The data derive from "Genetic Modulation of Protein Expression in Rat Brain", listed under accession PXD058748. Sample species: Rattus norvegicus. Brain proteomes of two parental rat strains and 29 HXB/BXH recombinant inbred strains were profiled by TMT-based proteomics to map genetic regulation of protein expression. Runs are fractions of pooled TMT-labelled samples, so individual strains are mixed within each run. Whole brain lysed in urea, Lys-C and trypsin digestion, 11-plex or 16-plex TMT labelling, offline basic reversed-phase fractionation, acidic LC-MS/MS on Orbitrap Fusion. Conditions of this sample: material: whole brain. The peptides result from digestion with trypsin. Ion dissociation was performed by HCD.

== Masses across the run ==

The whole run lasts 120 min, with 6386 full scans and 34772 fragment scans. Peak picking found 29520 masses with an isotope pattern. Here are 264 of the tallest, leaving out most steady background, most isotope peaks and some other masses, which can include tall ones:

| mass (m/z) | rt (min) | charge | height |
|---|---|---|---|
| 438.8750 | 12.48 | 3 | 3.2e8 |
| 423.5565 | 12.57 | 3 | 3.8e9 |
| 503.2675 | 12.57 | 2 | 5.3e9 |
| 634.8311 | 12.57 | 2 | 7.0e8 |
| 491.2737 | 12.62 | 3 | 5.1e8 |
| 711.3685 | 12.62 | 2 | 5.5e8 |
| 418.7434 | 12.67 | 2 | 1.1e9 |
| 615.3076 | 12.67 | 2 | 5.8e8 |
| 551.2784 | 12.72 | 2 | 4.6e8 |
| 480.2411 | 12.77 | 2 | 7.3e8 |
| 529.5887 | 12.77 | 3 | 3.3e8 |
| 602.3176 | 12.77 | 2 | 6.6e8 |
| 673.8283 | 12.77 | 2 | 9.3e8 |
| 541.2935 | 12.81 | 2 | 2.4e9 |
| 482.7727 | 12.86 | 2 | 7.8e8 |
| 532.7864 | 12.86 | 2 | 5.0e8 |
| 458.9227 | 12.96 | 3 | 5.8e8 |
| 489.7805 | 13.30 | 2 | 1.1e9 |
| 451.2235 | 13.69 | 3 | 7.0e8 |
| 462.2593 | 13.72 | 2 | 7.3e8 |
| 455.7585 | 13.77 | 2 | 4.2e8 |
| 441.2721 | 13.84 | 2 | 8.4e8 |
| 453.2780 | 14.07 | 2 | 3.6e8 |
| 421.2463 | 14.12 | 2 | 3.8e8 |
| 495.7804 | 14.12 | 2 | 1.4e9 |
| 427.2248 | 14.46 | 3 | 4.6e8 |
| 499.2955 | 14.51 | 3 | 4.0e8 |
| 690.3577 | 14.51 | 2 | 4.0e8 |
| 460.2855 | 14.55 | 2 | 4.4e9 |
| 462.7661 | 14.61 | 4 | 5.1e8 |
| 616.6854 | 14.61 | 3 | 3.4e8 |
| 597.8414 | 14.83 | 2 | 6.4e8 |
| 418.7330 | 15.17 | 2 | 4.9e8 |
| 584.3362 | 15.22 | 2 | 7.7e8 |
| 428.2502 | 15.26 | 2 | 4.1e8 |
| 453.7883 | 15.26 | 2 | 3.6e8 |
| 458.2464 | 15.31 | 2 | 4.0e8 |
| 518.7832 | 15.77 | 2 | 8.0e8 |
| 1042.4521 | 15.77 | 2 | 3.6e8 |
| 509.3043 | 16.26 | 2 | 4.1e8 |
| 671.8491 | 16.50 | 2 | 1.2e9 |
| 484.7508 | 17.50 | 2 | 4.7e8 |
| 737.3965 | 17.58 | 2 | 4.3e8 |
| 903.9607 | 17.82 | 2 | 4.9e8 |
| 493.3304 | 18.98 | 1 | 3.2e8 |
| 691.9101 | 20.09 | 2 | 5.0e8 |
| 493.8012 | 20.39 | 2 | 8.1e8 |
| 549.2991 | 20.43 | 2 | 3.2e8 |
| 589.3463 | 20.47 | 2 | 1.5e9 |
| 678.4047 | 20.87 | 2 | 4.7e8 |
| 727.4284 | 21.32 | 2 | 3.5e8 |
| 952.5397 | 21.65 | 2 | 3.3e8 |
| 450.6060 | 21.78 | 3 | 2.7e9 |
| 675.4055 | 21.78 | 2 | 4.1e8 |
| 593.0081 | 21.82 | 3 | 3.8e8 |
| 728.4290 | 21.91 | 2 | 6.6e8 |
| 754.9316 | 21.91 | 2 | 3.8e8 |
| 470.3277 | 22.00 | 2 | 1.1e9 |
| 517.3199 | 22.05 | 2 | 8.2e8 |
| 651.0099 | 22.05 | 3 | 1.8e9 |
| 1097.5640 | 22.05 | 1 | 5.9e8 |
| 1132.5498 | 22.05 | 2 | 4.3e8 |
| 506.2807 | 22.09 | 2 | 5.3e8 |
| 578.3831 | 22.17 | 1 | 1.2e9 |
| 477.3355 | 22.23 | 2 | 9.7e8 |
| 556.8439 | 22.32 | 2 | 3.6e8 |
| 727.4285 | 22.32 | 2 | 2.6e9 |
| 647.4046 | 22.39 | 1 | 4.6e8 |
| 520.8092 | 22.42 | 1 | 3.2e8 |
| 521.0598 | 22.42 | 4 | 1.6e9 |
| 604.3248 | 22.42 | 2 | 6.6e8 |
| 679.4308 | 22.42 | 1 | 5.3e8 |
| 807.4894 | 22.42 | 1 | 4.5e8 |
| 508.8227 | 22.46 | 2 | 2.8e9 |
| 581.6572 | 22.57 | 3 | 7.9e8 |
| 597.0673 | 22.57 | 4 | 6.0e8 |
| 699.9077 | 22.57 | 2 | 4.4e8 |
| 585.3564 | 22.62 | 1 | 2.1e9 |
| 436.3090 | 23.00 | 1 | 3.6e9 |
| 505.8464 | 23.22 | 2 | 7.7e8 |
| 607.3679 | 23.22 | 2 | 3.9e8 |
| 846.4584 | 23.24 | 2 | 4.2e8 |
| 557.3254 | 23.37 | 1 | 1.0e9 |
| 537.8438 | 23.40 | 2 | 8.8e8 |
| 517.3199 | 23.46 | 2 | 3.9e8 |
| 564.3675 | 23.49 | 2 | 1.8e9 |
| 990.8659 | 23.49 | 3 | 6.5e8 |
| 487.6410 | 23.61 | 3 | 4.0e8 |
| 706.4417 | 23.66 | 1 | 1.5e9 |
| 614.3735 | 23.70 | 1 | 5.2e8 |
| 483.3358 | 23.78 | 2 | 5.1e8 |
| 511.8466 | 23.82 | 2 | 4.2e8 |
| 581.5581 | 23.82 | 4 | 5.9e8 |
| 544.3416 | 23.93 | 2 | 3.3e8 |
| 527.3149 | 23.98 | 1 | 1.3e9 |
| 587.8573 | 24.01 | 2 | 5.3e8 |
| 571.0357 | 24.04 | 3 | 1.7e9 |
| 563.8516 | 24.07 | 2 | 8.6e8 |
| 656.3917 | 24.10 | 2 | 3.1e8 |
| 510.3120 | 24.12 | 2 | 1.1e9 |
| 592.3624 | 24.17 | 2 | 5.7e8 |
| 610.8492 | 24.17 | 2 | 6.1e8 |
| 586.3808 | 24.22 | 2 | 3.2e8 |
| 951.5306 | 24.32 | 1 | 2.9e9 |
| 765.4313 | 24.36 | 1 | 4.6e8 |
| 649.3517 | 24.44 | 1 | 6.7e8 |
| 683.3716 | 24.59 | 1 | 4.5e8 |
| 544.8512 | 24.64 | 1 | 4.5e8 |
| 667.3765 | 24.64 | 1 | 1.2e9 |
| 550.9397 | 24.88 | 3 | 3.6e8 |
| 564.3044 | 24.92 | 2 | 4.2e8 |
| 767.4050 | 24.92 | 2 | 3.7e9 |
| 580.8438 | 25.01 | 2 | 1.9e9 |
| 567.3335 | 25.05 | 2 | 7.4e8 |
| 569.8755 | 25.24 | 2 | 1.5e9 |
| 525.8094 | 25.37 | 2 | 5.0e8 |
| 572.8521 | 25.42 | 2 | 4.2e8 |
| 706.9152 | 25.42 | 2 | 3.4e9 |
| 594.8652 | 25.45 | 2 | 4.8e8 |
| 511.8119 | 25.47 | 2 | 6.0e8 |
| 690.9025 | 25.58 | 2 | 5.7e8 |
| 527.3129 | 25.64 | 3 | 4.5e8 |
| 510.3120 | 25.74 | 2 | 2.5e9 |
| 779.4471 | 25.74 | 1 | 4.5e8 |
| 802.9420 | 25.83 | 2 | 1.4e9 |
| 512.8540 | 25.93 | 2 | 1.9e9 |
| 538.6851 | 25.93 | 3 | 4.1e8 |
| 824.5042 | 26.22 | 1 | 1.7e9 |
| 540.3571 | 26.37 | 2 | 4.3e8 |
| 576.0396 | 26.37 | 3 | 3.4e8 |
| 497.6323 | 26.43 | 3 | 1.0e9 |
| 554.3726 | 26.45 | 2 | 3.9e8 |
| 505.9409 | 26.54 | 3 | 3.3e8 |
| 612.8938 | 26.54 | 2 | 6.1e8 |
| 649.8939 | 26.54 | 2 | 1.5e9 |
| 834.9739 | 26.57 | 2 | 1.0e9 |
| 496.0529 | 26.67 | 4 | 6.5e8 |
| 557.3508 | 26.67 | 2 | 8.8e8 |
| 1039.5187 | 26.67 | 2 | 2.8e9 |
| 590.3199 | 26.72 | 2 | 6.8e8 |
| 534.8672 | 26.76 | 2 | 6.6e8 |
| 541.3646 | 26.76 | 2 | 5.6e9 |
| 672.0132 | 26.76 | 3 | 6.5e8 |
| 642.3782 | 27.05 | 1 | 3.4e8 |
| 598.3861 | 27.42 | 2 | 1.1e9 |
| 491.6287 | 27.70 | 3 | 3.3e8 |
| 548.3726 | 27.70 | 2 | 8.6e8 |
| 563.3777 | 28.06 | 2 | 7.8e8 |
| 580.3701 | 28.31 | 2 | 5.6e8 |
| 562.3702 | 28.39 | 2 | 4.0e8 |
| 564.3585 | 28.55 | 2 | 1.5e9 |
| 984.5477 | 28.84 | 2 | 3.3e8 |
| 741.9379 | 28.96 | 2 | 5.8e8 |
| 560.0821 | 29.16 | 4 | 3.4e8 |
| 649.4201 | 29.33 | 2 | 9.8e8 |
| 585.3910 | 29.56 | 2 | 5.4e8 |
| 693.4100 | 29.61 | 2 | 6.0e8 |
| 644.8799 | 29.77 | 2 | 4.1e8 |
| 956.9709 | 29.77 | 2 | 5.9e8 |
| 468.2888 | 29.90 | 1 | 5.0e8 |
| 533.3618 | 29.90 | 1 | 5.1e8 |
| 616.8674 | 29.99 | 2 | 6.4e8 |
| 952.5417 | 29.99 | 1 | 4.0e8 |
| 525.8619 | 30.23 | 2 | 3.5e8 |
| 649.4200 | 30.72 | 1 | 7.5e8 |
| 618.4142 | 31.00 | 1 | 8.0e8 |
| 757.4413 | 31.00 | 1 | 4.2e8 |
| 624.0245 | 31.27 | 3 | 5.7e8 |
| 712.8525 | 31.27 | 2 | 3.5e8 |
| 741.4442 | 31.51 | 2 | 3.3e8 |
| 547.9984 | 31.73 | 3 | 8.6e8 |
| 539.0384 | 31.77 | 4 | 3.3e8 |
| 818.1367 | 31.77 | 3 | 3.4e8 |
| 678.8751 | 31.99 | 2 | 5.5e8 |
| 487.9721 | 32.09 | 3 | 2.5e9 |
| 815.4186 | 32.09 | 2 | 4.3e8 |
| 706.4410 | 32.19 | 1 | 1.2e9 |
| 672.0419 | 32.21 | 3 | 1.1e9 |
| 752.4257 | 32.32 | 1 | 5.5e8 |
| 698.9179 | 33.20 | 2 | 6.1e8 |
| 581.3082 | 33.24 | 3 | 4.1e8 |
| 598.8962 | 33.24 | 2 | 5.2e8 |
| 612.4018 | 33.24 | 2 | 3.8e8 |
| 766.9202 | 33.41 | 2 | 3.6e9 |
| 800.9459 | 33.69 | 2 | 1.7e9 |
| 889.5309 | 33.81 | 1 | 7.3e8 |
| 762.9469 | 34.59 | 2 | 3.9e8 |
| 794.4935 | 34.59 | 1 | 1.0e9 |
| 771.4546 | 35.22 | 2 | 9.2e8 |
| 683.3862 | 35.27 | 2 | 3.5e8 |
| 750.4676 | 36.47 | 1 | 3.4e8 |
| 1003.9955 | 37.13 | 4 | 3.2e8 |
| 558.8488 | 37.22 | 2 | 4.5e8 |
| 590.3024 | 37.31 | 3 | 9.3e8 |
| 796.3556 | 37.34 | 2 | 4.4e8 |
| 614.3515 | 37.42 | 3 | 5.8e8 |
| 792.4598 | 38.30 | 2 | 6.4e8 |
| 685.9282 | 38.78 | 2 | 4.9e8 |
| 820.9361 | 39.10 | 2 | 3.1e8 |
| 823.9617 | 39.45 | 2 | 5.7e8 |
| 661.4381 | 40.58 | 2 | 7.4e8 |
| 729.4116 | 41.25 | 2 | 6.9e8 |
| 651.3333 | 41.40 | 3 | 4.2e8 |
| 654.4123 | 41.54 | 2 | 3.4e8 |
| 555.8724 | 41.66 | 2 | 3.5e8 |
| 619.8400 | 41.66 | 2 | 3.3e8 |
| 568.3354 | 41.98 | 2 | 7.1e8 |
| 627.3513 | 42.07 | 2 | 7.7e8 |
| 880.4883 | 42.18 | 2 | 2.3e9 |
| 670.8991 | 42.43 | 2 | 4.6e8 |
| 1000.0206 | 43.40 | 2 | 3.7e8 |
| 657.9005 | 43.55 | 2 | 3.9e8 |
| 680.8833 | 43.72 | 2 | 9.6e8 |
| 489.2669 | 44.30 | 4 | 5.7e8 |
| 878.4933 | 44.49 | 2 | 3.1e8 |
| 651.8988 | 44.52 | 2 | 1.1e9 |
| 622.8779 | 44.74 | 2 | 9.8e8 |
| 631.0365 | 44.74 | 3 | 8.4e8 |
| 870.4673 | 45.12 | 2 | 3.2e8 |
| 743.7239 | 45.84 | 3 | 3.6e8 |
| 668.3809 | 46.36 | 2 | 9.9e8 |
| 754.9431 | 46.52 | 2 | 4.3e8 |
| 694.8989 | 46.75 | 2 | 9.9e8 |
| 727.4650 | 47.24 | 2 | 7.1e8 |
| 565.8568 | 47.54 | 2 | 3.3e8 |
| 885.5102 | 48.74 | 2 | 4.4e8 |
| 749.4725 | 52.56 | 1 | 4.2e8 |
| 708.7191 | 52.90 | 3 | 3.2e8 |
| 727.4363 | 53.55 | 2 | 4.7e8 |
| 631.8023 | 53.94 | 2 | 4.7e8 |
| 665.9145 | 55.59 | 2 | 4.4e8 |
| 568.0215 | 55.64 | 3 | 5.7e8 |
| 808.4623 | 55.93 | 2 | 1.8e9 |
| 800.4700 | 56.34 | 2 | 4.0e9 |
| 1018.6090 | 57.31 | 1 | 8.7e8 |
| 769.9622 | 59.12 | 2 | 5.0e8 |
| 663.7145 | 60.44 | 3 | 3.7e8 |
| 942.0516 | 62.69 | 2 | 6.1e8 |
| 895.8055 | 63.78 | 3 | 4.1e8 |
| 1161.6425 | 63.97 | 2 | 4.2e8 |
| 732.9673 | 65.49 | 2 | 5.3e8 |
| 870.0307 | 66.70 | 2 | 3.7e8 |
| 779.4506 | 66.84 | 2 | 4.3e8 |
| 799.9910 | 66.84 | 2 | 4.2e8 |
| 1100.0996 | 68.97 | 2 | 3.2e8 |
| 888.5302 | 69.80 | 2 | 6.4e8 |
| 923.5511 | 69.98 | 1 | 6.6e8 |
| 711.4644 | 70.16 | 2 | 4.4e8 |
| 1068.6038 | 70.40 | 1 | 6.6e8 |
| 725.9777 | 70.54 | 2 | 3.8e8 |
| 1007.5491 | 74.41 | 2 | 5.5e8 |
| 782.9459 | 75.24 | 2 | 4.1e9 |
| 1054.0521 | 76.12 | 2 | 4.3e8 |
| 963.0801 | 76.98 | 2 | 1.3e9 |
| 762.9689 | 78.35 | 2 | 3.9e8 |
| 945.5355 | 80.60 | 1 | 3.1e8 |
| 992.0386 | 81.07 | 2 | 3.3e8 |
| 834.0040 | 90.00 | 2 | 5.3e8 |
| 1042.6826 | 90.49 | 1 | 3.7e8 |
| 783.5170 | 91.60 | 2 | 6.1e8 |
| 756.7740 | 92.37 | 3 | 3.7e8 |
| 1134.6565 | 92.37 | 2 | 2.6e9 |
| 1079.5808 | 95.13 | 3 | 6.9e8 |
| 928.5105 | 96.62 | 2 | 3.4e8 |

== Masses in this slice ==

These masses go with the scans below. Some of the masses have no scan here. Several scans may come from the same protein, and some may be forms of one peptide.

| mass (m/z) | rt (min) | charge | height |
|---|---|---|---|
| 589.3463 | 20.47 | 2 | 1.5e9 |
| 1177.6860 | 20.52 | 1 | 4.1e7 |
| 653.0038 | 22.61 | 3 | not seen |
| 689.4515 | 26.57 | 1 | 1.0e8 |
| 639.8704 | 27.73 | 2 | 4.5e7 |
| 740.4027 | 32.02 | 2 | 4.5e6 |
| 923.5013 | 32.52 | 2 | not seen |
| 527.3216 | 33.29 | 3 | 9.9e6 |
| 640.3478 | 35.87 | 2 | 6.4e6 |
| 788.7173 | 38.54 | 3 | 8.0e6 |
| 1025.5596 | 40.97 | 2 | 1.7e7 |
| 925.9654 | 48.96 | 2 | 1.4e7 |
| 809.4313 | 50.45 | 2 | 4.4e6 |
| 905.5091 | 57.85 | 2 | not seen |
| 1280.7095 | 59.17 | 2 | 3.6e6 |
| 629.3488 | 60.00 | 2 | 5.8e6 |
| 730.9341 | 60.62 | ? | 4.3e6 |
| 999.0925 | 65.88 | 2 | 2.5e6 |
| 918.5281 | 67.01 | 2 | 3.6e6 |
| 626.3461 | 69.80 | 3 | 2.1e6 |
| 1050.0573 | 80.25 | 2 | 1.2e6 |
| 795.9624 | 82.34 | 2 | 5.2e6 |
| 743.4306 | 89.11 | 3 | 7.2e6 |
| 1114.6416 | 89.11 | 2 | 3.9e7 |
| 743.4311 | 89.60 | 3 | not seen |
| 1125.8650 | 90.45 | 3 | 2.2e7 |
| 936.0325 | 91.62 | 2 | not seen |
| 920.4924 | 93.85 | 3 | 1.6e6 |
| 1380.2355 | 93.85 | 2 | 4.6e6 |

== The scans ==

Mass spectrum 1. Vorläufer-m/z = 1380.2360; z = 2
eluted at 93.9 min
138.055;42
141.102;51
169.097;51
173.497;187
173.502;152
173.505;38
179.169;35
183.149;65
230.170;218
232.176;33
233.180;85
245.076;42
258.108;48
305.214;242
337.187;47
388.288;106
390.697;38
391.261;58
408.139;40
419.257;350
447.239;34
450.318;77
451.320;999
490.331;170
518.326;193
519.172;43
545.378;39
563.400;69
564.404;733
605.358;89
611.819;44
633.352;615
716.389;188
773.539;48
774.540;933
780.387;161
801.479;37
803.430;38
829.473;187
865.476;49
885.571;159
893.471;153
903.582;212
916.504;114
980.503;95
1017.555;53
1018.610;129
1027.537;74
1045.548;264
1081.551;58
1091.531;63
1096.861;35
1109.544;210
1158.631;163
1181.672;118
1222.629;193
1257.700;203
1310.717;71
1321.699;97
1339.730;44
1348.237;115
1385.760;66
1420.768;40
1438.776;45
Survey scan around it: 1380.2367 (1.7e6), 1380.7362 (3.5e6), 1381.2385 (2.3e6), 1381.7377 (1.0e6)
Fragment assignments:
mz,ion
451.320,y1
564.404,y2
774.540,y4
903.582,y5
1018.610,y6
1181.672,y7
1310.717,y8
1438.776,y9
419.257,b1
518.326,b2
633.352,b3
780.387,b4
893.471,b5
980.503,b6
1109.544,b7
1222.629,b8
1321.699,b9
885.571,y5-H2O
1420.768,y9-H2O
716.389,b4-CH4SO
829.473,b5-CH4SO
916.504,b6-CH4SO
1045.548,b7-CH4SO
1091.531,b7-H2O
1158.631,b8-CH4SO
1257.700,b9-CH4SO
1385.760,b10-CH4SO
391.261,a1
490.331,a2
605.358,a3
865.476,a5
1081.551,a7
1348.237,prec-CH4SO++
245.076,internal DE
258.108,internal QE
408.139,internal EYD
305.214,cleaved tag
Interpretation: (tmtpro)-NVDM(ox)LSELVQEYDEPILK(tmtpro)
Est. probability: 99%

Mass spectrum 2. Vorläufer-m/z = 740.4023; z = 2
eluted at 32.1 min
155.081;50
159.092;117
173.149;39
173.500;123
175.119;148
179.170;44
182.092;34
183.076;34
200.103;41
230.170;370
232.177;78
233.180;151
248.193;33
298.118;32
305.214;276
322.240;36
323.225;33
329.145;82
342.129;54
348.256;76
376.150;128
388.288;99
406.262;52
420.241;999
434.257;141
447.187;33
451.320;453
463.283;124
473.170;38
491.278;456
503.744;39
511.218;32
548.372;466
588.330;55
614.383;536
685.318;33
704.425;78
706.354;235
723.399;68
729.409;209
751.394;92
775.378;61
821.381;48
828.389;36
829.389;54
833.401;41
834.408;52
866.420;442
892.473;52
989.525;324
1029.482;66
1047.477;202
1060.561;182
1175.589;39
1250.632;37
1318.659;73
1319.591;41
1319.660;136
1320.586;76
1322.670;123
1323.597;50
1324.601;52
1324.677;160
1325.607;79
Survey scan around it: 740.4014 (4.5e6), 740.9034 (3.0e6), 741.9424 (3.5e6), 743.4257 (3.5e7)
Fragment assignments:
mz,ion
451.320,y1
614.383,y2
729.409,y3
892.473,y4
989.525,y5
1060.561,y6
420.241,b1
491.278,b2
588.330,b3
751.394,b4
866.420,b5
1029.482,b6
463.283,a2
723.399,a4
376.150,internal PYD
447.187,internal APYD
305.214,cleaved tag
Interpretation: (tmtpro)-DAPYDYK(tmtpro)
Est. probability: 99%
Likely interfering peptide: (tmtpro)-EPEDMITGER, charge 2, m/z 740.87; its peaks: y1 175.119, y6 706.354, b4 775.378, y7 821.381, y9 1047.477

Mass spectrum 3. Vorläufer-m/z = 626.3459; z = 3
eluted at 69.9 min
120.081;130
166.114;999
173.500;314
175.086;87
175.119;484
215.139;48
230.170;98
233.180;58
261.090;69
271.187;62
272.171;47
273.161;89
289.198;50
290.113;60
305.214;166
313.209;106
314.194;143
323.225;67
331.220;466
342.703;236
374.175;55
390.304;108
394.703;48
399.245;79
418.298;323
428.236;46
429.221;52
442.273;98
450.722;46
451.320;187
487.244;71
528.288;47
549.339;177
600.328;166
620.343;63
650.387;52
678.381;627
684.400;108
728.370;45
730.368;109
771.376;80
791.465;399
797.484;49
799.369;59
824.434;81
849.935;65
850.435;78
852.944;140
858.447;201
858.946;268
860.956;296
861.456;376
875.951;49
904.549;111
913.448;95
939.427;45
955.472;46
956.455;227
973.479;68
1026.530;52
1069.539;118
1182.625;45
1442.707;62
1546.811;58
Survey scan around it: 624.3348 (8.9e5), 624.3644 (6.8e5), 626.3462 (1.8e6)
Fragment assignments:
mz,ion
175.119,y1
331.220,y2
166.114,y2++
273.161,y4++
394.703,y6++
973.479,y8
487.244,y8++
600.328,y10++
730.368,y12++
418.298,b1
549.339,b2
678.381,b3
791.465,b4
904.549,b5
1546.811,b11
313.209,y2-H2O
314.194,y2-NH3
428.236,y3-H2O
429.221,y3-NH3
528.288,y4-NH3
771.376,y6-NH3
955.472,y8-H2O
956.455,y8-NH3
1069.539,y9-NH3
1182.625,y10-NH3
1442.707,y12-NH3
390.304,a1
650.387,a3
620.343,prec-H2O+++
261.090,internal ME
374.175,internal MEL
305.214,cleaved tag
Interpretation: (tmtpro)-IMELLGQNEVDRR
Est. probability: 99%

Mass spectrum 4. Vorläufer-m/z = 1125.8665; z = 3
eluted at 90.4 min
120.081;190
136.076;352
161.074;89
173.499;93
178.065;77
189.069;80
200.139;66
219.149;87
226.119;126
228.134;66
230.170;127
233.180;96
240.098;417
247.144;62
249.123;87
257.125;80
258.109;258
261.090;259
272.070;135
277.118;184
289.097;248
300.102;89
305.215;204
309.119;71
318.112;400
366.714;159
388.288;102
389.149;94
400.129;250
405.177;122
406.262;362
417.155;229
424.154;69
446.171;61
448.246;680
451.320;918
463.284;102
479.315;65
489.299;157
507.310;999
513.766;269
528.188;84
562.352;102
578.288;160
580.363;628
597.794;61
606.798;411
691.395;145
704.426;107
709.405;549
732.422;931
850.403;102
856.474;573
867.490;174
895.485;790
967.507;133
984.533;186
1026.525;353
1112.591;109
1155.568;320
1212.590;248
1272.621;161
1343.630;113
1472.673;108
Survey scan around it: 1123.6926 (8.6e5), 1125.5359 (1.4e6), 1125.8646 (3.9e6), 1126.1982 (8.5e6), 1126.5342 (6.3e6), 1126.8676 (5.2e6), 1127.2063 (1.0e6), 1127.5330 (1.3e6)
Fragment assignments:
mz,ion
451.320,y1
580.363,y2
709.405,y3
856.474,y4
984.533,y5
1112.591,y6
1272.621,y7
406.262,b1
507.310,b2
732.422,b4
895.485,b5
1026.525,b6
1155.568,b7
1212.590,b8
1343.630,b9
1472.673,b10
562.352,y2-H2O
691.395,y3-H2O
967.507,y5-NH3
489.299,b2-H2O
479.315,a2
704.426,a4
867.490,a5
161.074,internal GM-CO
189.069,internal GM
200.139,internal QV-CO
219.149,internal VF-CO
226.119,internal PQ
228.134,internal QV
240.098,internal EQ-H2O
247.144,internal VF
249.123,internal FE-CO
257.125,internal QQ
258.109,internal EQ
261.090,internal ME
277.118,internal FE
289.097,internal QC(cam)
300.102,internal MEG-H2O
318.112,internal MEG
389.149,internal MEQ
405.177,internal FEQ
417.155,internal QC(cam)Q
424.154,internal YME
446.171,internal GMEQ
120.081,imm F
136.076,imm Y
305.215,cleaved tag
Interpretation: (tmtpro)-TTPQYMEGMEQVFEQC(cam)QQFEEK(tmtpro)
Est. probability: 99%

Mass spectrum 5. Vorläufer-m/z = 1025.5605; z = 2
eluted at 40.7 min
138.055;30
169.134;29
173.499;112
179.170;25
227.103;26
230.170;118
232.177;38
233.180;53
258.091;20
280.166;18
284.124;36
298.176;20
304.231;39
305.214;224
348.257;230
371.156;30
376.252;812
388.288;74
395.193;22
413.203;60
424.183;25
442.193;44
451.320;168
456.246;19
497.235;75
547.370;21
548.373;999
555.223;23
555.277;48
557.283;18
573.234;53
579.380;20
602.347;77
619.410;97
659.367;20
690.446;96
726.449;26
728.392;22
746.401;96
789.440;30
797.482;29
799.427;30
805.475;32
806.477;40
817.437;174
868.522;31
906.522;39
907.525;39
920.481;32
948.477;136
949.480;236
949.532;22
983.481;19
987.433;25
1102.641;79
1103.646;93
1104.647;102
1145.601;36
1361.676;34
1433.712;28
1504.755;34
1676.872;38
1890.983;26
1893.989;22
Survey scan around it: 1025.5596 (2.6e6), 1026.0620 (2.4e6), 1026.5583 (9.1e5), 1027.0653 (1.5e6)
Fragment assignments:
mz,ion
451.320,y1
548.373,y2
619.410,y3
690.446,y4
805.475,y5
906.522,y6
1102.641,y8
376.252,b1
602.347,b3
659.367,b4
746.401,b5
817.437,b6
948.477,b7
728.392,b5-H2O
799.427,b6-H2O
348.257,a1
789.440,a6
920.481,a7
227.103,internal PE
280.166,internal PVT-H2O
284.124,internal PEG
298.176,internal PVT
371.156,internal PEGS
413.203,internal PVTD
442.193,internal PEGSA
555.277,internal PVTDAA
573.234,internal PEGSAM
305.214,cleaved tag
907.525,y6 M+1
1103.646,y8 M+1
1104.647,y8 M+2
Interpretation: (tmtpro)-APEGSAMPVTDAAPK(tmtpro)
Est. probability: 99%

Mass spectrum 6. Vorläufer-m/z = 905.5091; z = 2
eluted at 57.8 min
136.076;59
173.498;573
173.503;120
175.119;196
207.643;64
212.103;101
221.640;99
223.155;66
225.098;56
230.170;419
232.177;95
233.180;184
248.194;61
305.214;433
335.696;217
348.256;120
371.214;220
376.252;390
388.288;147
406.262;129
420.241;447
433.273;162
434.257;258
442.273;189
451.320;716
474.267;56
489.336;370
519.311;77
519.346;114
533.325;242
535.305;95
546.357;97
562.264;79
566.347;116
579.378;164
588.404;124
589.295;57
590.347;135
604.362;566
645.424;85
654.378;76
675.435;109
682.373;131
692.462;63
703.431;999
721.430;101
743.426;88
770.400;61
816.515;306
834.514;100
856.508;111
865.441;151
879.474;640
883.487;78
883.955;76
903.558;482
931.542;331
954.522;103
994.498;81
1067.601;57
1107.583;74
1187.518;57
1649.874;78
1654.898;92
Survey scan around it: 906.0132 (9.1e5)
Fragment assignments:
mz,ion
451.320,y1
566.347,y2
879.474,y5
994.498,y6
1107.583,y7
376.252,b1
489.336,b2
588.404,b3
703.431,b4
816.515,b5
931.542,b6
348.256,a1
675.435,a4
305.214,cleaved tag
Interpretation: (tmtpro)-AIVDLDPSEDK(tmtpro)
Est. probability: 99%
Likely interfering peptide: (tmtpro)-ETFM(ox)DNEIDGSHLPNLQK(tmtpro), charge 3, m/z 904.80; its peaks: b2 535.305, y2 579.378, b3 682.373, y3 692.462, y5 903.558, b7 1187.518, y12 1654.898

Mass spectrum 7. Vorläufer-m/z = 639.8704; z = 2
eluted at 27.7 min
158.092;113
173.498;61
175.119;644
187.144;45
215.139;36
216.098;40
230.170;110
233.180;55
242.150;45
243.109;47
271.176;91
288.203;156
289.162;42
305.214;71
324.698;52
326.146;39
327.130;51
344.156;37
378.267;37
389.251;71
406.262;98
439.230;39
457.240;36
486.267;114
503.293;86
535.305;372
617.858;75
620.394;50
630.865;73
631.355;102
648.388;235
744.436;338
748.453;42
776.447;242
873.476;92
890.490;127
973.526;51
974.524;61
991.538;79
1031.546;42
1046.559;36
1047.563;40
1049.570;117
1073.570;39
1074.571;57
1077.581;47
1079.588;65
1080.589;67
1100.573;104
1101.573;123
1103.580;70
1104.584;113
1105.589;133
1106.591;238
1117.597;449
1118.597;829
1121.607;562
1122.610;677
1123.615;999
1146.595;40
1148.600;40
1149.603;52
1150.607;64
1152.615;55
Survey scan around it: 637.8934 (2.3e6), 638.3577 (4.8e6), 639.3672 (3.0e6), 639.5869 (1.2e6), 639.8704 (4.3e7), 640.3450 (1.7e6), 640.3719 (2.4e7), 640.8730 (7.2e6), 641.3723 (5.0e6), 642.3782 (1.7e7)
Fragment assignments:
mz,ion
175.119,y1
288.203,y2
389.251,y3
503.293,y4
631.355,y5
744.436,y6
873.476,y7
406.262,b1
535.305,b2
648.388,b3
776.447,b4
890.490,b5
991.538,b6
158.092,y1-NH3
271.176,y2-NH3
486.267,y4-NH3
973.526,b6-H2O
378.267,a1
620.394,a3
748.453,a4
630.865,prec-H2O++
326.146,internal QNT-H2O
344.156,internal QNT
457.240,internal LQNT
305.214,cleaved tag
974.524,b6-H2O M+1
Interpretation: (tmtpro)-TELQNTLR
Est. probability: 99%

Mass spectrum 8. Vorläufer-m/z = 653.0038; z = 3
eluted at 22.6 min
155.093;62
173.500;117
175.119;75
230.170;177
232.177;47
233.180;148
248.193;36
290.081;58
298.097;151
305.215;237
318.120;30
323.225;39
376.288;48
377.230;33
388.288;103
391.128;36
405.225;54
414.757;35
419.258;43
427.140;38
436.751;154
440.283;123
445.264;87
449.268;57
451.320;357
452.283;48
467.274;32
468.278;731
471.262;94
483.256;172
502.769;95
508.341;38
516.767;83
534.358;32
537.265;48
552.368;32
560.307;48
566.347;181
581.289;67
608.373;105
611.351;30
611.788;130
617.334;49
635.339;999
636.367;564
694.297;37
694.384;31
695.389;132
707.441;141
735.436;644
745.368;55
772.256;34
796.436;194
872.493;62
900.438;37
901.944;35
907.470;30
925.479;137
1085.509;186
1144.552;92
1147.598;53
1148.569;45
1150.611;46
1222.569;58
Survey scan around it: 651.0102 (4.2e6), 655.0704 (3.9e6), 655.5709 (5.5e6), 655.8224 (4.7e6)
Fragment assignments:
mz,ion
451.320,y1
566.347,y2
695.389,y3
796.436,y4
925.479,y5
1085.509,y6
1222.569,y7
611.788,y7++
745.368,y10++
468.278,b1
636.367,b3
735.436,b4
872.493,b5
436.751,b5++
516.767,b6++
581.289,b7++
907.470,y5-H2O
440.283,a1
608.373,a3
707.441,a4
290.081,internal C(cam)E
298.097,internal HC(cam)
391.128,internal C(cam)ET
405.225,internal PAVH
427.140,internal HC(cam)E
694.297,internal PAVHC(cam)E
305.215,cleaved tag
Interpretation: (tmtpro)-YPAVHC(cam)ETEDK(tmtpro)
Est. probability: 99%

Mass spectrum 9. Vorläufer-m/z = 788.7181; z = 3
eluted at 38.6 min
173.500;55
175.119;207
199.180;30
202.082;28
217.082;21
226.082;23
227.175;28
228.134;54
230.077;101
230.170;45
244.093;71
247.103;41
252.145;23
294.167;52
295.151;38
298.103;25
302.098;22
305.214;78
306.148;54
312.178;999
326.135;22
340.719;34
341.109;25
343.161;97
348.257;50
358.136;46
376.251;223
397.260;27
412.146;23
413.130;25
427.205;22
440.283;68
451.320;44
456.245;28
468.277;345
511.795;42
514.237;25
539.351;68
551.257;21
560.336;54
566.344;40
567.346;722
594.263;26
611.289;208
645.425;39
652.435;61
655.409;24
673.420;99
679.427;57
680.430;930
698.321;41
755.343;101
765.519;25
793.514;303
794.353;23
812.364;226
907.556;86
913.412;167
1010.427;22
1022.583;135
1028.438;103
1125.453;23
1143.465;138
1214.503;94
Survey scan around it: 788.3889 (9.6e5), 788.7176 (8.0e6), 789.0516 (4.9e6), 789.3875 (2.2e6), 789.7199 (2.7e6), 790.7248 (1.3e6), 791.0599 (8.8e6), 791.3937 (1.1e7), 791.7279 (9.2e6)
Fragment assignments:
mz,ion
175.119,y1
312.178,y2
427.205,y3
514.237,y4
611.289,y5
306.148,y5++
698.321,y6
755.343,y7
812.364,y8
913.412,y9
1028.438,y10
1143.465,y11
1214.503,y12
468.277,b1
567.346,b2
680.430,b3
793.514,b4
907.556,b5
1022.583,b6
294.167,y2-H2O
295.151,y2-NH3
594.263,y5-NH3
794.353,y8-H2O
1010.427,y10-H2O
1125.453,y11-H2O
440.283,a1
539.351,a2
652.435,a3
765.519,a4
199.180,internal LL-CO
202.082,internal GGS
217.082,internal DT
227.175,internal LL
228.134,internal LN
230.077,internal ND
244.093,internal DQ
302.098,internal ADD
343.161,internal LND
358.136,internal NDQ
456.245,internal LLND
305.214,cleaved tag
Interpretation: (tmtpro)-YVLLNDQADDTGGSPSDHR
Est. probability: 99%

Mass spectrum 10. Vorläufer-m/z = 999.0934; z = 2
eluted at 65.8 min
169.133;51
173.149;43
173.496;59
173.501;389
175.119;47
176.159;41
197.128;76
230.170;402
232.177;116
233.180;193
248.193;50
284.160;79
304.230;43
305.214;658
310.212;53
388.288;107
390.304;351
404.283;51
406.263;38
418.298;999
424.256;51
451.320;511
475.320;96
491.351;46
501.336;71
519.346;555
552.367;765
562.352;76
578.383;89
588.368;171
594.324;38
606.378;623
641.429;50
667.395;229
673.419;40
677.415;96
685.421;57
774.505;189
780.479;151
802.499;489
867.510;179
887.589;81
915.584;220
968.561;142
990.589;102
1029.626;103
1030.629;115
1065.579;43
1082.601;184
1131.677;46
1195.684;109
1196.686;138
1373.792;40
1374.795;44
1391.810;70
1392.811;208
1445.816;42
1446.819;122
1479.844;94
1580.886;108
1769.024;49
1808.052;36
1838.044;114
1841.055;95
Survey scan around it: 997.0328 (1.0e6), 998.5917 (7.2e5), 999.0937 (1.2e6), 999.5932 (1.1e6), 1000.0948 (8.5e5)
Fragment assignments:
mz,ion
451.320,y1
552.367,y2
667.395,y3
780.479,y4
867.510,y5
968.561,y6
1082.601,y7
1195.684,y8
1391.810,y10
418.298,b1
519.346,b2
606.378,b3
802.499,b5
915.584,b6
1029.626,b7
1445.816,b11
1065.579,y7-NH3
1373.792,y10-H2O
501.336,b2-H2O
588.368,b3-H2O
685.421,b4-H2O
390.304,a1
491.351,a2
578.383,a3
774.505,a5
887.589,a6
169.133,internal PV-CO
197.128,internal PV
284.160,internal SPV
310.212,internal PVI
424.256,internal PVIN
305.214,cleaved tag
1030.629,b7 M+1
1196.686,y8 M+1
1374.795,y10-H2O M+1
Interpretation: (tmtpro)-LTSPVINTSLDTK(tmtpro)
Est. probability: 99%

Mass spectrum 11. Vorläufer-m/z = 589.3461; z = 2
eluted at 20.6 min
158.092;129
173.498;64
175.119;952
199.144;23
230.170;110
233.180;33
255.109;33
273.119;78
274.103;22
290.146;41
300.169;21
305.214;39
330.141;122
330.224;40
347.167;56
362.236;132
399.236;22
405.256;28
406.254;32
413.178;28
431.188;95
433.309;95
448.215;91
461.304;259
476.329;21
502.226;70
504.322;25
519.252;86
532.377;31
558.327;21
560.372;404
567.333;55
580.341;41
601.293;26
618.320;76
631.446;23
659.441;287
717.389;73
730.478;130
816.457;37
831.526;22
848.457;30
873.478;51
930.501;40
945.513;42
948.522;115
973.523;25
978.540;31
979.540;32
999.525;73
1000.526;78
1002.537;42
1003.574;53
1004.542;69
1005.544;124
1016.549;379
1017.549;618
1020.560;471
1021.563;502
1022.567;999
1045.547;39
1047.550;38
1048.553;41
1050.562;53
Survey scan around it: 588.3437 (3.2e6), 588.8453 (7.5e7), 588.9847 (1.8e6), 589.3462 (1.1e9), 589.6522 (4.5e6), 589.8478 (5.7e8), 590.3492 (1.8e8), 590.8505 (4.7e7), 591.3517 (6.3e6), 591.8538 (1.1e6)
Fragment assignments:
mz,ion
175.119,y1
290.146,y2
347.167,y3
448.215,y4
519.252,y5
618.320,y6
717.389,y7
816.457,y8
362.236,b1
461.304,b2
560.372,b3
659.441,b4
730.478,b5
831.526,b6
1003.574,b8
158.092,y1-NH3
273.119,y2-NH3
330.141,y3-NH3
431.188,y4-NH3
502.226,y5-NH3
601.293,y6-NH3
433.309,a2
532.377,a3
631.446,a4
580.341,prec-H2O++
199.144,internal VV
274.103,internal TGD
305.214,cleaved tag
Interpretation: (tmtpro)-GVVVATGDR
Est. probability: 99%

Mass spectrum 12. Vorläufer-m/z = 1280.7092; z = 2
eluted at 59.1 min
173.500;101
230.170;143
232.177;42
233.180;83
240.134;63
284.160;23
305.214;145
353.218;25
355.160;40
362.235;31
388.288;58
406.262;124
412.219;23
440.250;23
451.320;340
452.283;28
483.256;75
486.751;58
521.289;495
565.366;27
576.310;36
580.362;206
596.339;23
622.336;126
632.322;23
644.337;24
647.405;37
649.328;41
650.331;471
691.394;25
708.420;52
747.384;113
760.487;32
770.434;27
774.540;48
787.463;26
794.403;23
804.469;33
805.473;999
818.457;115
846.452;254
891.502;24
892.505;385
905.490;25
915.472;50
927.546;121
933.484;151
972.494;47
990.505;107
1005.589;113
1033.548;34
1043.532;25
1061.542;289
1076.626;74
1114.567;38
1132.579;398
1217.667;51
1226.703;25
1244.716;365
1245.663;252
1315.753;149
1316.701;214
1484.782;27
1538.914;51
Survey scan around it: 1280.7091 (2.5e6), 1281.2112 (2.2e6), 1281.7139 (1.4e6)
Fragment assignments:
mz,ion
451.320,y1
580.362,y2
708.420,y3
805.473,y4
892.505,y5
1005.589,y6
1076.626,y7
1244.716,y9
1315.753,y10
406.262,b1
521.289,b2
650.331,b3
747.384,b4
846.452,b5
933.484,b6
990.505,b7
1061.542,b8
1132.579,b9
1245.663,b10
1316.701,b11
1484.782,b13
691.394,y3-NH3
787.463,y4-H2O
1226.703,y9-H2O
632.322,b3-H2O
915.472,b6-H2O
972.494,b7-H2O
1043.532,b8-H2O
1114.567,b9-H2O
622.336,a3
818.457,a5
905.490,a6
1033.548,a8
1217.667,a10
240.134,internal APA
284.160,internal PVS
353.218,internal AIAP
355.160,internal PQE
412.219,internal PVSGA
440.250,internal PAALS
483.256,internal PVSGAA
305.214,cleaved tag
Interpretation: (tmtpro)-TDEPVSGAAIAPAALSPQEK(tmtpro)
Est. probability: 99%

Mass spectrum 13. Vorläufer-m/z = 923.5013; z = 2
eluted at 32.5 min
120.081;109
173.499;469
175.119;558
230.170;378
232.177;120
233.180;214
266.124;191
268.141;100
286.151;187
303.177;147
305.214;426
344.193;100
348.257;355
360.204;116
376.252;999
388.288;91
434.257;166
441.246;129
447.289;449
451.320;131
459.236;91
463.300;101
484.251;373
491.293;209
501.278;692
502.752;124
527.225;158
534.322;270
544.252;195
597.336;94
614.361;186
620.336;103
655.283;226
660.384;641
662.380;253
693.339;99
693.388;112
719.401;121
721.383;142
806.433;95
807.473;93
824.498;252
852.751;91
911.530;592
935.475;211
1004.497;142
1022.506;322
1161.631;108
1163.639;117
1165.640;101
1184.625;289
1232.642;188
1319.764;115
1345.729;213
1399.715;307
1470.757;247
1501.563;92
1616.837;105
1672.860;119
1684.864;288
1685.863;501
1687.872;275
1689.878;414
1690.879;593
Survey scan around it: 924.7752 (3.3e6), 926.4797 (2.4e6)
Fragment assignments:
mz,ion
175.119,y1
303.177,y2
501.278,y4
614.361,y5
824.498,y7
911.530,y8
1184.625,y11
1399.715,y13
1470.757,y14
376.252,b1
447.289,b2
534.322,b3
662.380,b4
719.401,b5
806.433,b6
935.475,b7
1022.506,b8
1232.642,b10
1345.729,b11
286.151,y2-NH3
484.251,y4-NH3
597.336,y5-NH3
807.473,y7-NH3
1004.497,b8-H2O
348.257,a1
305.214,cleaved tag
Interpretation: (tmtpro)-AASQGSESPLLPTQR
Est. probability: 99%

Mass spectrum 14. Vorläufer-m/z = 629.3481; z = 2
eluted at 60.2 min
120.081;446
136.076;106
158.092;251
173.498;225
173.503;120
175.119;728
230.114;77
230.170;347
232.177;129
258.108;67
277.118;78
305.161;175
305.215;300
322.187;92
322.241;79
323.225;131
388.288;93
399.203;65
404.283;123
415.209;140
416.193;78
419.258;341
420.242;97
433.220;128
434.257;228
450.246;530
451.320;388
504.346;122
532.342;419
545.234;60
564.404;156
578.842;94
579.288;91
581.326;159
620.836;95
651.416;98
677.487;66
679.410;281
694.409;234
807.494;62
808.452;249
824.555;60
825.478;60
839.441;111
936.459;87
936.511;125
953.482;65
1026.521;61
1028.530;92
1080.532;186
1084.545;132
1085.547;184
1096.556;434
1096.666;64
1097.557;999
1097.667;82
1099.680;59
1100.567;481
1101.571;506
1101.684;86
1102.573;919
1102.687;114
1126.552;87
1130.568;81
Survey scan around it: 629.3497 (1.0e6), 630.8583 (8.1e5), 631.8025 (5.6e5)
Fragment assignments:
mz,ion
175.119,y1
322.187,y2
450.246,y3
579.288,y4
839.441,y6
419.258,b1
532.342,b2
679.410,b3
808.452,b4
936.511,b5
158.092,y1-NH3
305.161,y2-NH3
433.220,y3-NH3
504.346,a2
651.416,a3
620.836,prec-NH3++
120.081,imm F
305.215,cleaved tag
Interpretation: (tmtpro)-NLFEQFR
Est. probability: 99%

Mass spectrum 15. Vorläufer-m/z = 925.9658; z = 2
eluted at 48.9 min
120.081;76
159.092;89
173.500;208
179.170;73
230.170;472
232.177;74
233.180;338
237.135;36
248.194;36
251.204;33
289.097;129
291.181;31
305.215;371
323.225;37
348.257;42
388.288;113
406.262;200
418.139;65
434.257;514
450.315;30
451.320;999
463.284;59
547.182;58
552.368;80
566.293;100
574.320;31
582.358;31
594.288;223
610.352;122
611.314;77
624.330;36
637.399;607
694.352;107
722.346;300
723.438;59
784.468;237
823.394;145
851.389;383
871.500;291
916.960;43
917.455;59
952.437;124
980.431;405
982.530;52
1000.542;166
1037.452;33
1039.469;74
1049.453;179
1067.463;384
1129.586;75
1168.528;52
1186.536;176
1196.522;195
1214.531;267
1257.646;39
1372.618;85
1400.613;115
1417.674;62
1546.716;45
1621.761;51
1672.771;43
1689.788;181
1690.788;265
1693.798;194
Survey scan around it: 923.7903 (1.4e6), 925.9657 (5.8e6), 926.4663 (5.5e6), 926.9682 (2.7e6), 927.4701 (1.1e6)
Fragment assignments:
mz,ion
451.320,y1
637.399,y2
784.468,y3
871.500,y4
1000.542,y5
1129.586,y6
1257.646,y7
1417.674,y8
434.257,b1
594.288,b2
722.346,b3
851.389,b4
980.431,b5
1067.463,b6
1214.531,b7
1400.613,b8
982.530,y5-H2O
1049.453,b6-H2O
1196.522,b7-H2O
406.262,a1
566.293,a2
694.352,a3
823.394,a4
952.437,a5
1039.469,a6
1186.536,a7
1372.618,a8
916.960,prec-H2O++
917.455,prec-NH3++
289.097,internal C(cam)Q
418.139,internal C(cam)QE
547.182,internal C(cam)QEE
120.081,imm F
159.092,imm W
305.215,cleaved tag
Interpretation: (tmtpro)-EC(cam)QEESFWK(tmtpro)
Est. probability: 99%

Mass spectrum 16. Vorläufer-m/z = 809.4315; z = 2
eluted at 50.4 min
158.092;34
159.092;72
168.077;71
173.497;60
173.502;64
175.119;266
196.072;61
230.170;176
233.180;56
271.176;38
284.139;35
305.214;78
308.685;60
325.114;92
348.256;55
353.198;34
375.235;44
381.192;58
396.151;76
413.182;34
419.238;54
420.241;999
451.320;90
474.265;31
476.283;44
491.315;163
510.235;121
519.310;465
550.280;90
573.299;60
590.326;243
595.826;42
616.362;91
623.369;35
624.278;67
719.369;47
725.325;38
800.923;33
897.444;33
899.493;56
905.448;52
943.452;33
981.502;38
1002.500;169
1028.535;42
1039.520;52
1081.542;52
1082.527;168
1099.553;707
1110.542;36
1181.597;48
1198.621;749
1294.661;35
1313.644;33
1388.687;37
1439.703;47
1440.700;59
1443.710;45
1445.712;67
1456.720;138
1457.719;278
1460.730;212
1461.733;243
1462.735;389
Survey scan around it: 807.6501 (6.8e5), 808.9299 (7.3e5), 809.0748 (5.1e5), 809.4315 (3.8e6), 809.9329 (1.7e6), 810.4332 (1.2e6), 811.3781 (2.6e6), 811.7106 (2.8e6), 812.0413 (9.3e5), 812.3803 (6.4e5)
Fragment assignments:
mz,ion
175.119,y1
375.235,y3
476.283,y4
590.326,y5
719.369,y6
905.448,y7
1002.500,y8
1099.553,y9
550.280,y9++
1198.621,y10
420.241,b1
519.310,b2
616.362,b3
899.493,b5
1028.535,b6
158.092,y1-NH3
271.176,y2-NH3
573.299,y5-NH3
1081.542,y9-H2O
1082.527,y9-NH3
1181.597,y10-NH3
1313.644,b9-NH3
491.315,a2
800.923,prec-NH3++
284.139,internal PW
381.192,internal PPW
413.182,internal PWE
510.235,internal PPWE
624.278,internal PPWEN
725.325,internal PPWENT
159.092,imm W
305.214,cleaved tag
Interpretation: (tmtpro)-DVPPWENTSLR
Est. probability: 99%

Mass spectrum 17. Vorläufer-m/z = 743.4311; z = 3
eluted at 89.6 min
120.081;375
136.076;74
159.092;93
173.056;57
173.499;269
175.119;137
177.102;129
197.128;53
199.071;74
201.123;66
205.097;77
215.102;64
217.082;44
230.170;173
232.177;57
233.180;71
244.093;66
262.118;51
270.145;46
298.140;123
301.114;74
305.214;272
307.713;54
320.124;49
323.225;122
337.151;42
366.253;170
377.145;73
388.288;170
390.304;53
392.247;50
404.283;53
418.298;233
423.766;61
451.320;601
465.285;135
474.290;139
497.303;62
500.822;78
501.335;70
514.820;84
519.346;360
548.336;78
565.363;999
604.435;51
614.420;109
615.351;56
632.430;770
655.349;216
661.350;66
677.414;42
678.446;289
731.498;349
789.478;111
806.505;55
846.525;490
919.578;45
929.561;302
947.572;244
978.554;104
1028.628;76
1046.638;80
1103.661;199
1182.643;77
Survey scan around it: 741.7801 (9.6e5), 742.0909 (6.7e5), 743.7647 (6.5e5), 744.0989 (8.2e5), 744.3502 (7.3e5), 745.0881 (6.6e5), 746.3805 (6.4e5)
Fragment assignments:
mz,ion
451.320,y1
565.363,y2
678.446,y3
806.505,y4
978.554,y6
1182.643,y8
418.298,b1
519.346,b2
632.430,b3
731.498,b4
846.525,b5
947.572,b6
1046.638,b7
1103.661,b8
548.336,y2-NH3
789.478,y4-NH3
501.335,b2-H2O
614.420,b3-H2O
929.561,b6-H2O
1028.628,b7-H2O
390.304,a1
604.435,a3
919.578,a6
173.056,internal GD
177.102,internal GF-CO
199.071,internal DT-H2O
201.123,internal TV
205.097,internal GF
215.102,internal VD
217.082,internal DT
244.093,internal DQ
262.118,internal GFG
301.114,internal GDQ
320.124,internal FGD
377.145,internal GFGD
120.081,imm F
305.214,cleaved tag
Interpretation: (tmtpro)-LTIVDTVGFGDQINK(tmtpro)
Est. probability: 99%

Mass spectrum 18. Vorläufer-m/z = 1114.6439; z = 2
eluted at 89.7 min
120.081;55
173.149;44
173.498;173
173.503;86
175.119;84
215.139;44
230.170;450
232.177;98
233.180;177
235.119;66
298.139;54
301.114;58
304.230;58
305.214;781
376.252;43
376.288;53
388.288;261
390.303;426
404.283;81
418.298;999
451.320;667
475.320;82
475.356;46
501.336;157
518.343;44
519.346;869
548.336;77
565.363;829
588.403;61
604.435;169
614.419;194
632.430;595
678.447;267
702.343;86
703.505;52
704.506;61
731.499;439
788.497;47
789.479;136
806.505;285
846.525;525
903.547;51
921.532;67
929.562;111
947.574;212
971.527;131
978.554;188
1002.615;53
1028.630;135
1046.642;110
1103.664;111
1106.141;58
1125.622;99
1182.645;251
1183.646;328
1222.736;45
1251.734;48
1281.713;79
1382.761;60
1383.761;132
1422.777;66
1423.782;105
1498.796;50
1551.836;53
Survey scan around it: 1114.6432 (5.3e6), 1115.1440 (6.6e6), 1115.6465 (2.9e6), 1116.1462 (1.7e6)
Same neutral mass as scan 17, in a different charge state and at about the same time. Shared peaks include scan 17's b7, b8, y1, y2, y3, y4, y6 and y8.
Fragment assignments:
mz,ion
451.320,y1
565.363,y2
678.447,y3
806.505,y4
921.532,y5
978.554,y6
1125.622,y7
1182.645,y8
1281.713,y9
1382.761,y10
418.298,b1
519.346,b2
632.430,b3
731.499,b4
846.525,b5
947.574,b6
1046.642,b7
1103.664,b8
1422.777,b11
548.336,y2-NH3
788.497,y4-H2O
789.479,y4-NH3
501.336,b2-H2O
614.419,b3-H2O
929.562,b6-H2O
1028.630,b7-H2O
390.303,a1
604.435,a3
703.505,a4
215.139,internal TI
301.114,internal GDQ
120.081,imm F
305.214,cleaved tag
1183.646,y8 M+1
1423.782,b11 M+1
Interpretation: (tmtpro)-LTIVDTVGFGDQINK(tmtpro)
Est. probability: 99%

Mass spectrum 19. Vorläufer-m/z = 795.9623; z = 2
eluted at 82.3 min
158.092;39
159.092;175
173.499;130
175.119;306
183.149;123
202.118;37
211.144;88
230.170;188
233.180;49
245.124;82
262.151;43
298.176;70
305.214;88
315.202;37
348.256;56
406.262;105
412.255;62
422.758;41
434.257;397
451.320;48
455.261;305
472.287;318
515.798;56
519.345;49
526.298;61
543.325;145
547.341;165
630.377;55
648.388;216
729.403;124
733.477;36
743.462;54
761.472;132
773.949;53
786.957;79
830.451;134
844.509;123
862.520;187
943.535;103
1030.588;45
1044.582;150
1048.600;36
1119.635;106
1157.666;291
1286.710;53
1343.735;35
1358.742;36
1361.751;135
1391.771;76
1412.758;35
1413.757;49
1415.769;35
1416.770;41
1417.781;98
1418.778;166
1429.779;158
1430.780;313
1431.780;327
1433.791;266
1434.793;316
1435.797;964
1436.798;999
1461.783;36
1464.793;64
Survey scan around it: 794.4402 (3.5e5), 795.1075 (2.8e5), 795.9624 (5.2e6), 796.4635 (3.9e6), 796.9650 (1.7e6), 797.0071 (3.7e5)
Fragment assignments:
mz,ion
175.119,y1
262.151,y2
472.287,y4
543.325,y5
729.403,y6
830.451,y7
943.535,y8
1044.582,y9
1157.666,y10
434.257,b1
547.341,b2
648.388,b3
761.472,b4
862.520,b5
1048.600,b6
1119.635,b7
158.092,y1-NH3
245.124,y2-NH3
455.261,y4-NH3
526.298,y5-NH3
630.377,b3-H2O
743.462,b4-H2O
844.509,b5-H2O
1030.588,b6-H2O
406.262,a1
519.345,a2
733.477,a4
786.957,prec-H2O++
183.149,internal PL-CO
211.144,internal PL
298.176,internal PLS
159.092,imm W
305.214,cleaved tag
Interpretation: (tmtpro)-ELTITWAPLSR
Est. probability: 99%

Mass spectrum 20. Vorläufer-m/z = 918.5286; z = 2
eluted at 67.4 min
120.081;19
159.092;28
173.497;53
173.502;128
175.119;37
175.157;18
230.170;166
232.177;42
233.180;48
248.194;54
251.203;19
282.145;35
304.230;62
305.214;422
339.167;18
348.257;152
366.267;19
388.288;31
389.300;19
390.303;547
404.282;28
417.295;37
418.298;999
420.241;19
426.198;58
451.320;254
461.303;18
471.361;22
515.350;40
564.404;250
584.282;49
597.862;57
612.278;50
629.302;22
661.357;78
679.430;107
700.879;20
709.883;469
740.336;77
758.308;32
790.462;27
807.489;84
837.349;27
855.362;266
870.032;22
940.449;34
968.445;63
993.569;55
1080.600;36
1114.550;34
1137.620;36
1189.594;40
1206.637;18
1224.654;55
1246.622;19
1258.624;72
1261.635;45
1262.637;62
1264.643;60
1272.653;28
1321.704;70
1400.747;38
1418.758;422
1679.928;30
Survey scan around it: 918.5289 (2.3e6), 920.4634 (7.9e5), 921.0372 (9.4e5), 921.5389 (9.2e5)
Fragment assignments:
mz,ion
451.320,y1
564.404,y2
679.430,y3
807.489,y4
993.569,y5
1080.600,y6
1137.620,y7
1224.654,y8
1321.704,y9
661.357,y9++
1418.758,y10
709.883,y10++
418.298,b1
515.350,b2
1272.653,b9
790.462,y4-NH3
1206.637,y8-H2O
1400.747,y10-H2O
700.879,y10-H2O++
390.303,a1
282.145,internal PPS
339.167,internal PPSG
426.198,internal PPSGS
612.278,internal PPSGSW
159.092,imm W
305.214,cleaved tag
Interpretation: (tmtpro)-LPPSGSWQDLK(tmtpro)
Est. probability: 99%

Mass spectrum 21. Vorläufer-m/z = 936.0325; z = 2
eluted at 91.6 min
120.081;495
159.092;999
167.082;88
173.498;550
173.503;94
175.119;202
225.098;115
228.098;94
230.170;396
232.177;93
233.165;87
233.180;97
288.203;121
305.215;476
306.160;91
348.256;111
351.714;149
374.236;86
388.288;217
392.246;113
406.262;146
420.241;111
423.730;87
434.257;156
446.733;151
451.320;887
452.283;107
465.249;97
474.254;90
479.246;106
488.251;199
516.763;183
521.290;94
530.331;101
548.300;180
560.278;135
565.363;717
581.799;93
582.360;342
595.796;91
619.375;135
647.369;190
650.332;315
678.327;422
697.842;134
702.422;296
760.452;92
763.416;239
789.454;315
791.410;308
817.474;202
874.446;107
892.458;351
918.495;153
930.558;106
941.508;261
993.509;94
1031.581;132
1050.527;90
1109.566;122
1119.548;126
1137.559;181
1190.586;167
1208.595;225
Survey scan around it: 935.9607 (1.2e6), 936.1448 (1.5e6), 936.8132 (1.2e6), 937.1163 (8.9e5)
Fragment assignments:
mz,ion
451.320,y1
582.360,y2
941.508,y5
434.257,b1
548.300,b2
647.369,b3
760.452,b4
817.474,b5
930.558,b6
406.262,a1
619.375,a3
120.081,imm F
305.215,cleaved tag
Interpretation: (tmtpro)-ENVLGLPFDMK(tmtpro)
Est. probability: 99%

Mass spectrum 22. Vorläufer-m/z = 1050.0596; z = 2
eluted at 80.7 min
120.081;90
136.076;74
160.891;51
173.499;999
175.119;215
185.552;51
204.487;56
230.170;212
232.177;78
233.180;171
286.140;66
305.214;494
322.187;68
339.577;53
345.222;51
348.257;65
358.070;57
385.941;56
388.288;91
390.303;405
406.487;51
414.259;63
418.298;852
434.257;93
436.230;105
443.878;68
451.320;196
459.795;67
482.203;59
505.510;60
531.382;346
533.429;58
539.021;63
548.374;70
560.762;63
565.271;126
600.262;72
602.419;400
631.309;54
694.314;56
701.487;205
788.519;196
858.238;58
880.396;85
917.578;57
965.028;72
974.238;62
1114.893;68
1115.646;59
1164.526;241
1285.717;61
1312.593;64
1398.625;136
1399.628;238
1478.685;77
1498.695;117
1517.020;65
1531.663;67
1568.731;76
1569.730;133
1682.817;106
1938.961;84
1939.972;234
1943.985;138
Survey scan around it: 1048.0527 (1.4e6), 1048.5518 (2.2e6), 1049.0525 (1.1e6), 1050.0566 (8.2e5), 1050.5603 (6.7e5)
Fragment assignments:
mz,ion
175.119,y1
322.187,y2
436.230,y3
565.271,y4
694.314,y5
1164.526,y10
1398.625,y12
1568.731,y14
418.298,b1
531.382,b2
602.419,b3
701.487,b4
788.519,b5
917.578,b6-H2O
390.303,a1
286.140,internal PST
600.262,internal PSTANE
120.081,imm F
305.214,cleaved tag
1569.730,y14 M+1
Interpretation: (tmtpro)-IIAVSFPSTANEENFR
Est. probability: 99%

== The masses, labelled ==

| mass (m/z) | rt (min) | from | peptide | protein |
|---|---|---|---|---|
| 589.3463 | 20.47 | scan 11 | (tmtpro)-GVVVATGDR | Atp1a3 |
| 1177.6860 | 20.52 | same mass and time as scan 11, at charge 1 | (tmtpro)-GVVVATGDR | Atp1a3 |
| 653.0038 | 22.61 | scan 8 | (tmtpro)-YPAVHC(cam)ETEDK(tmtpro) | Slc15a2 |
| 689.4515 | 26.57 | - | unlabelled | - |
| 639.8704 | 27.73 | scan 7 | (tmtpro)-TELQNTLR | Osbp |
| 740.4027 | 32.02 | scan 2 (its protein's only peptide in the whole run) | (tmtpro)-DAPYDYK(tmtpro) | Stk10 (rests on one peptide) |
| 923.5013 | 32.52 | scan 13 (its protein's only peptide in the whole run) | (tmtpro)-AASQGSESPLLPTQR | Sh3pxd2a (rests on one peptide) |
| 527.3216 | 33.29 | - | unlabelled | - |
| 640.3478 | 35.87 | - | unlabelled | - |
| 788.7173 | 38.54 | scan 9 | (tmtpro)-YVLLNDQADDTGGSPSDHR | Appl2 |
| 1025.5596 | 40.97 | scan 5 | (tmtpro)-APEGSAMPVTDAAPK(tmtpro) | Septin9 |
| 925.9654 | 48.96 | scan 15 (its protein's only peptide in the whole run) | (tmtpro)-EC(cam)QEESFWK(tmtpro) | Ociad2 (rests on one peptide) |
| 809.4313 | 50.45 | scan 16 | (tmtpro)-DVPPWENTSLR | Gak |
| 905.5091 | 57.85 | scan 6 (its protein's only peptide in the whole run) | (tmtpro)-AIVDLDPSEDK(tmtpro) | Ropn1l (rests on one peptide) |
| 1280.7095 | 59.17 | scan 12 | (tmtpro)-TDEPVSGAAIAPAALSPQEK(tmtpro) | Tns1 |
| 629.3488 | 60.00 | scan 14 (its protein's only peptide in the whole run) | (tmtpro)-NLFEQFR | Atp11c (rests on one peptide) |
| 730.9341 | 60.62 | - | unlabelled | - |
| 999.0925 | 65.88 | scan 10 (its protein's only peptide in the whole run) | (tmtpro)-LTSPVINTSLDTK(tmtpro) | Ankrd13a (rests on one peptide) |
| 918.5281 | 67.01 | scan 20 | (tmtpro)-LPPSGSWQDLK(tmtpro) | Srsf1 |
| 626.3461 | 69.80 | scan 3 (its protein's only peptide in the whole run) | (tmtpro)-IMELLGQNEVDRR | Uck1 (rests on one peptide) |
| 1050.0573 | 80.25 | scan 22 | (tmtpro)-IIAVSFPSTANEENFR | Tns1 |
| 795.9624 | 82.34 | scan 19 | (tmtpro)-ELTITWAPLSR | Cntn1 |
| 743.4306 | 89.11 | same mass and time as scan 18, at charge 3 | (tmtpro)-LTIVDTVGFGDQINK(tmtpro) | Septin11 |
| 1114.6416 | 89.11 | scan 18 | (tmtpro)-LTIVDTVGFGDQINK(tmtpro) | Septin11 |
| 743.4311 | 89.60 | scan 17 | (tmtpro)-LTIVDTVGFGDQINK(tmtpro) | Septin11 |
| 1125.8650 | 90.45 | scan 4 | (tmtpro)-TTPQYMEGMEQVFEQC(cam)QQFEEK(tmtpro) | Pacsin1 |
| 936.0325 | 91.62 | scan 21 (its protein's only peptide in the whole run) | (tmtpro)-ENVLGLPFDMK(tmtpro) | Pla2g7 (rests on one peptide) |
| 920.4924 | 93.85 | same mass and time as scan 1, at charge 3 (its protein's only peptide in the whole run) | (tmtpro)-NVDM(ox)LSELVQEYDEPILK(tmtpro) | Nap1l4 (rests on one peptide) |
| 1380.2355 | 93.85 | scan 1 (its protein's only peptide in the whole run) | (tmtpro)-NVDM(ox)LSELVQEYDEPILK(tmtpro) | Nap1l4 (rests on one peptide) |

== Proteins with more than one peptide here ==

- Scans 12 and 22: 2 peptides of Tensin 1 (Tns1, A0A8I6A656). These scans cover residues 195-210 and 591-610 of its 1916 residues.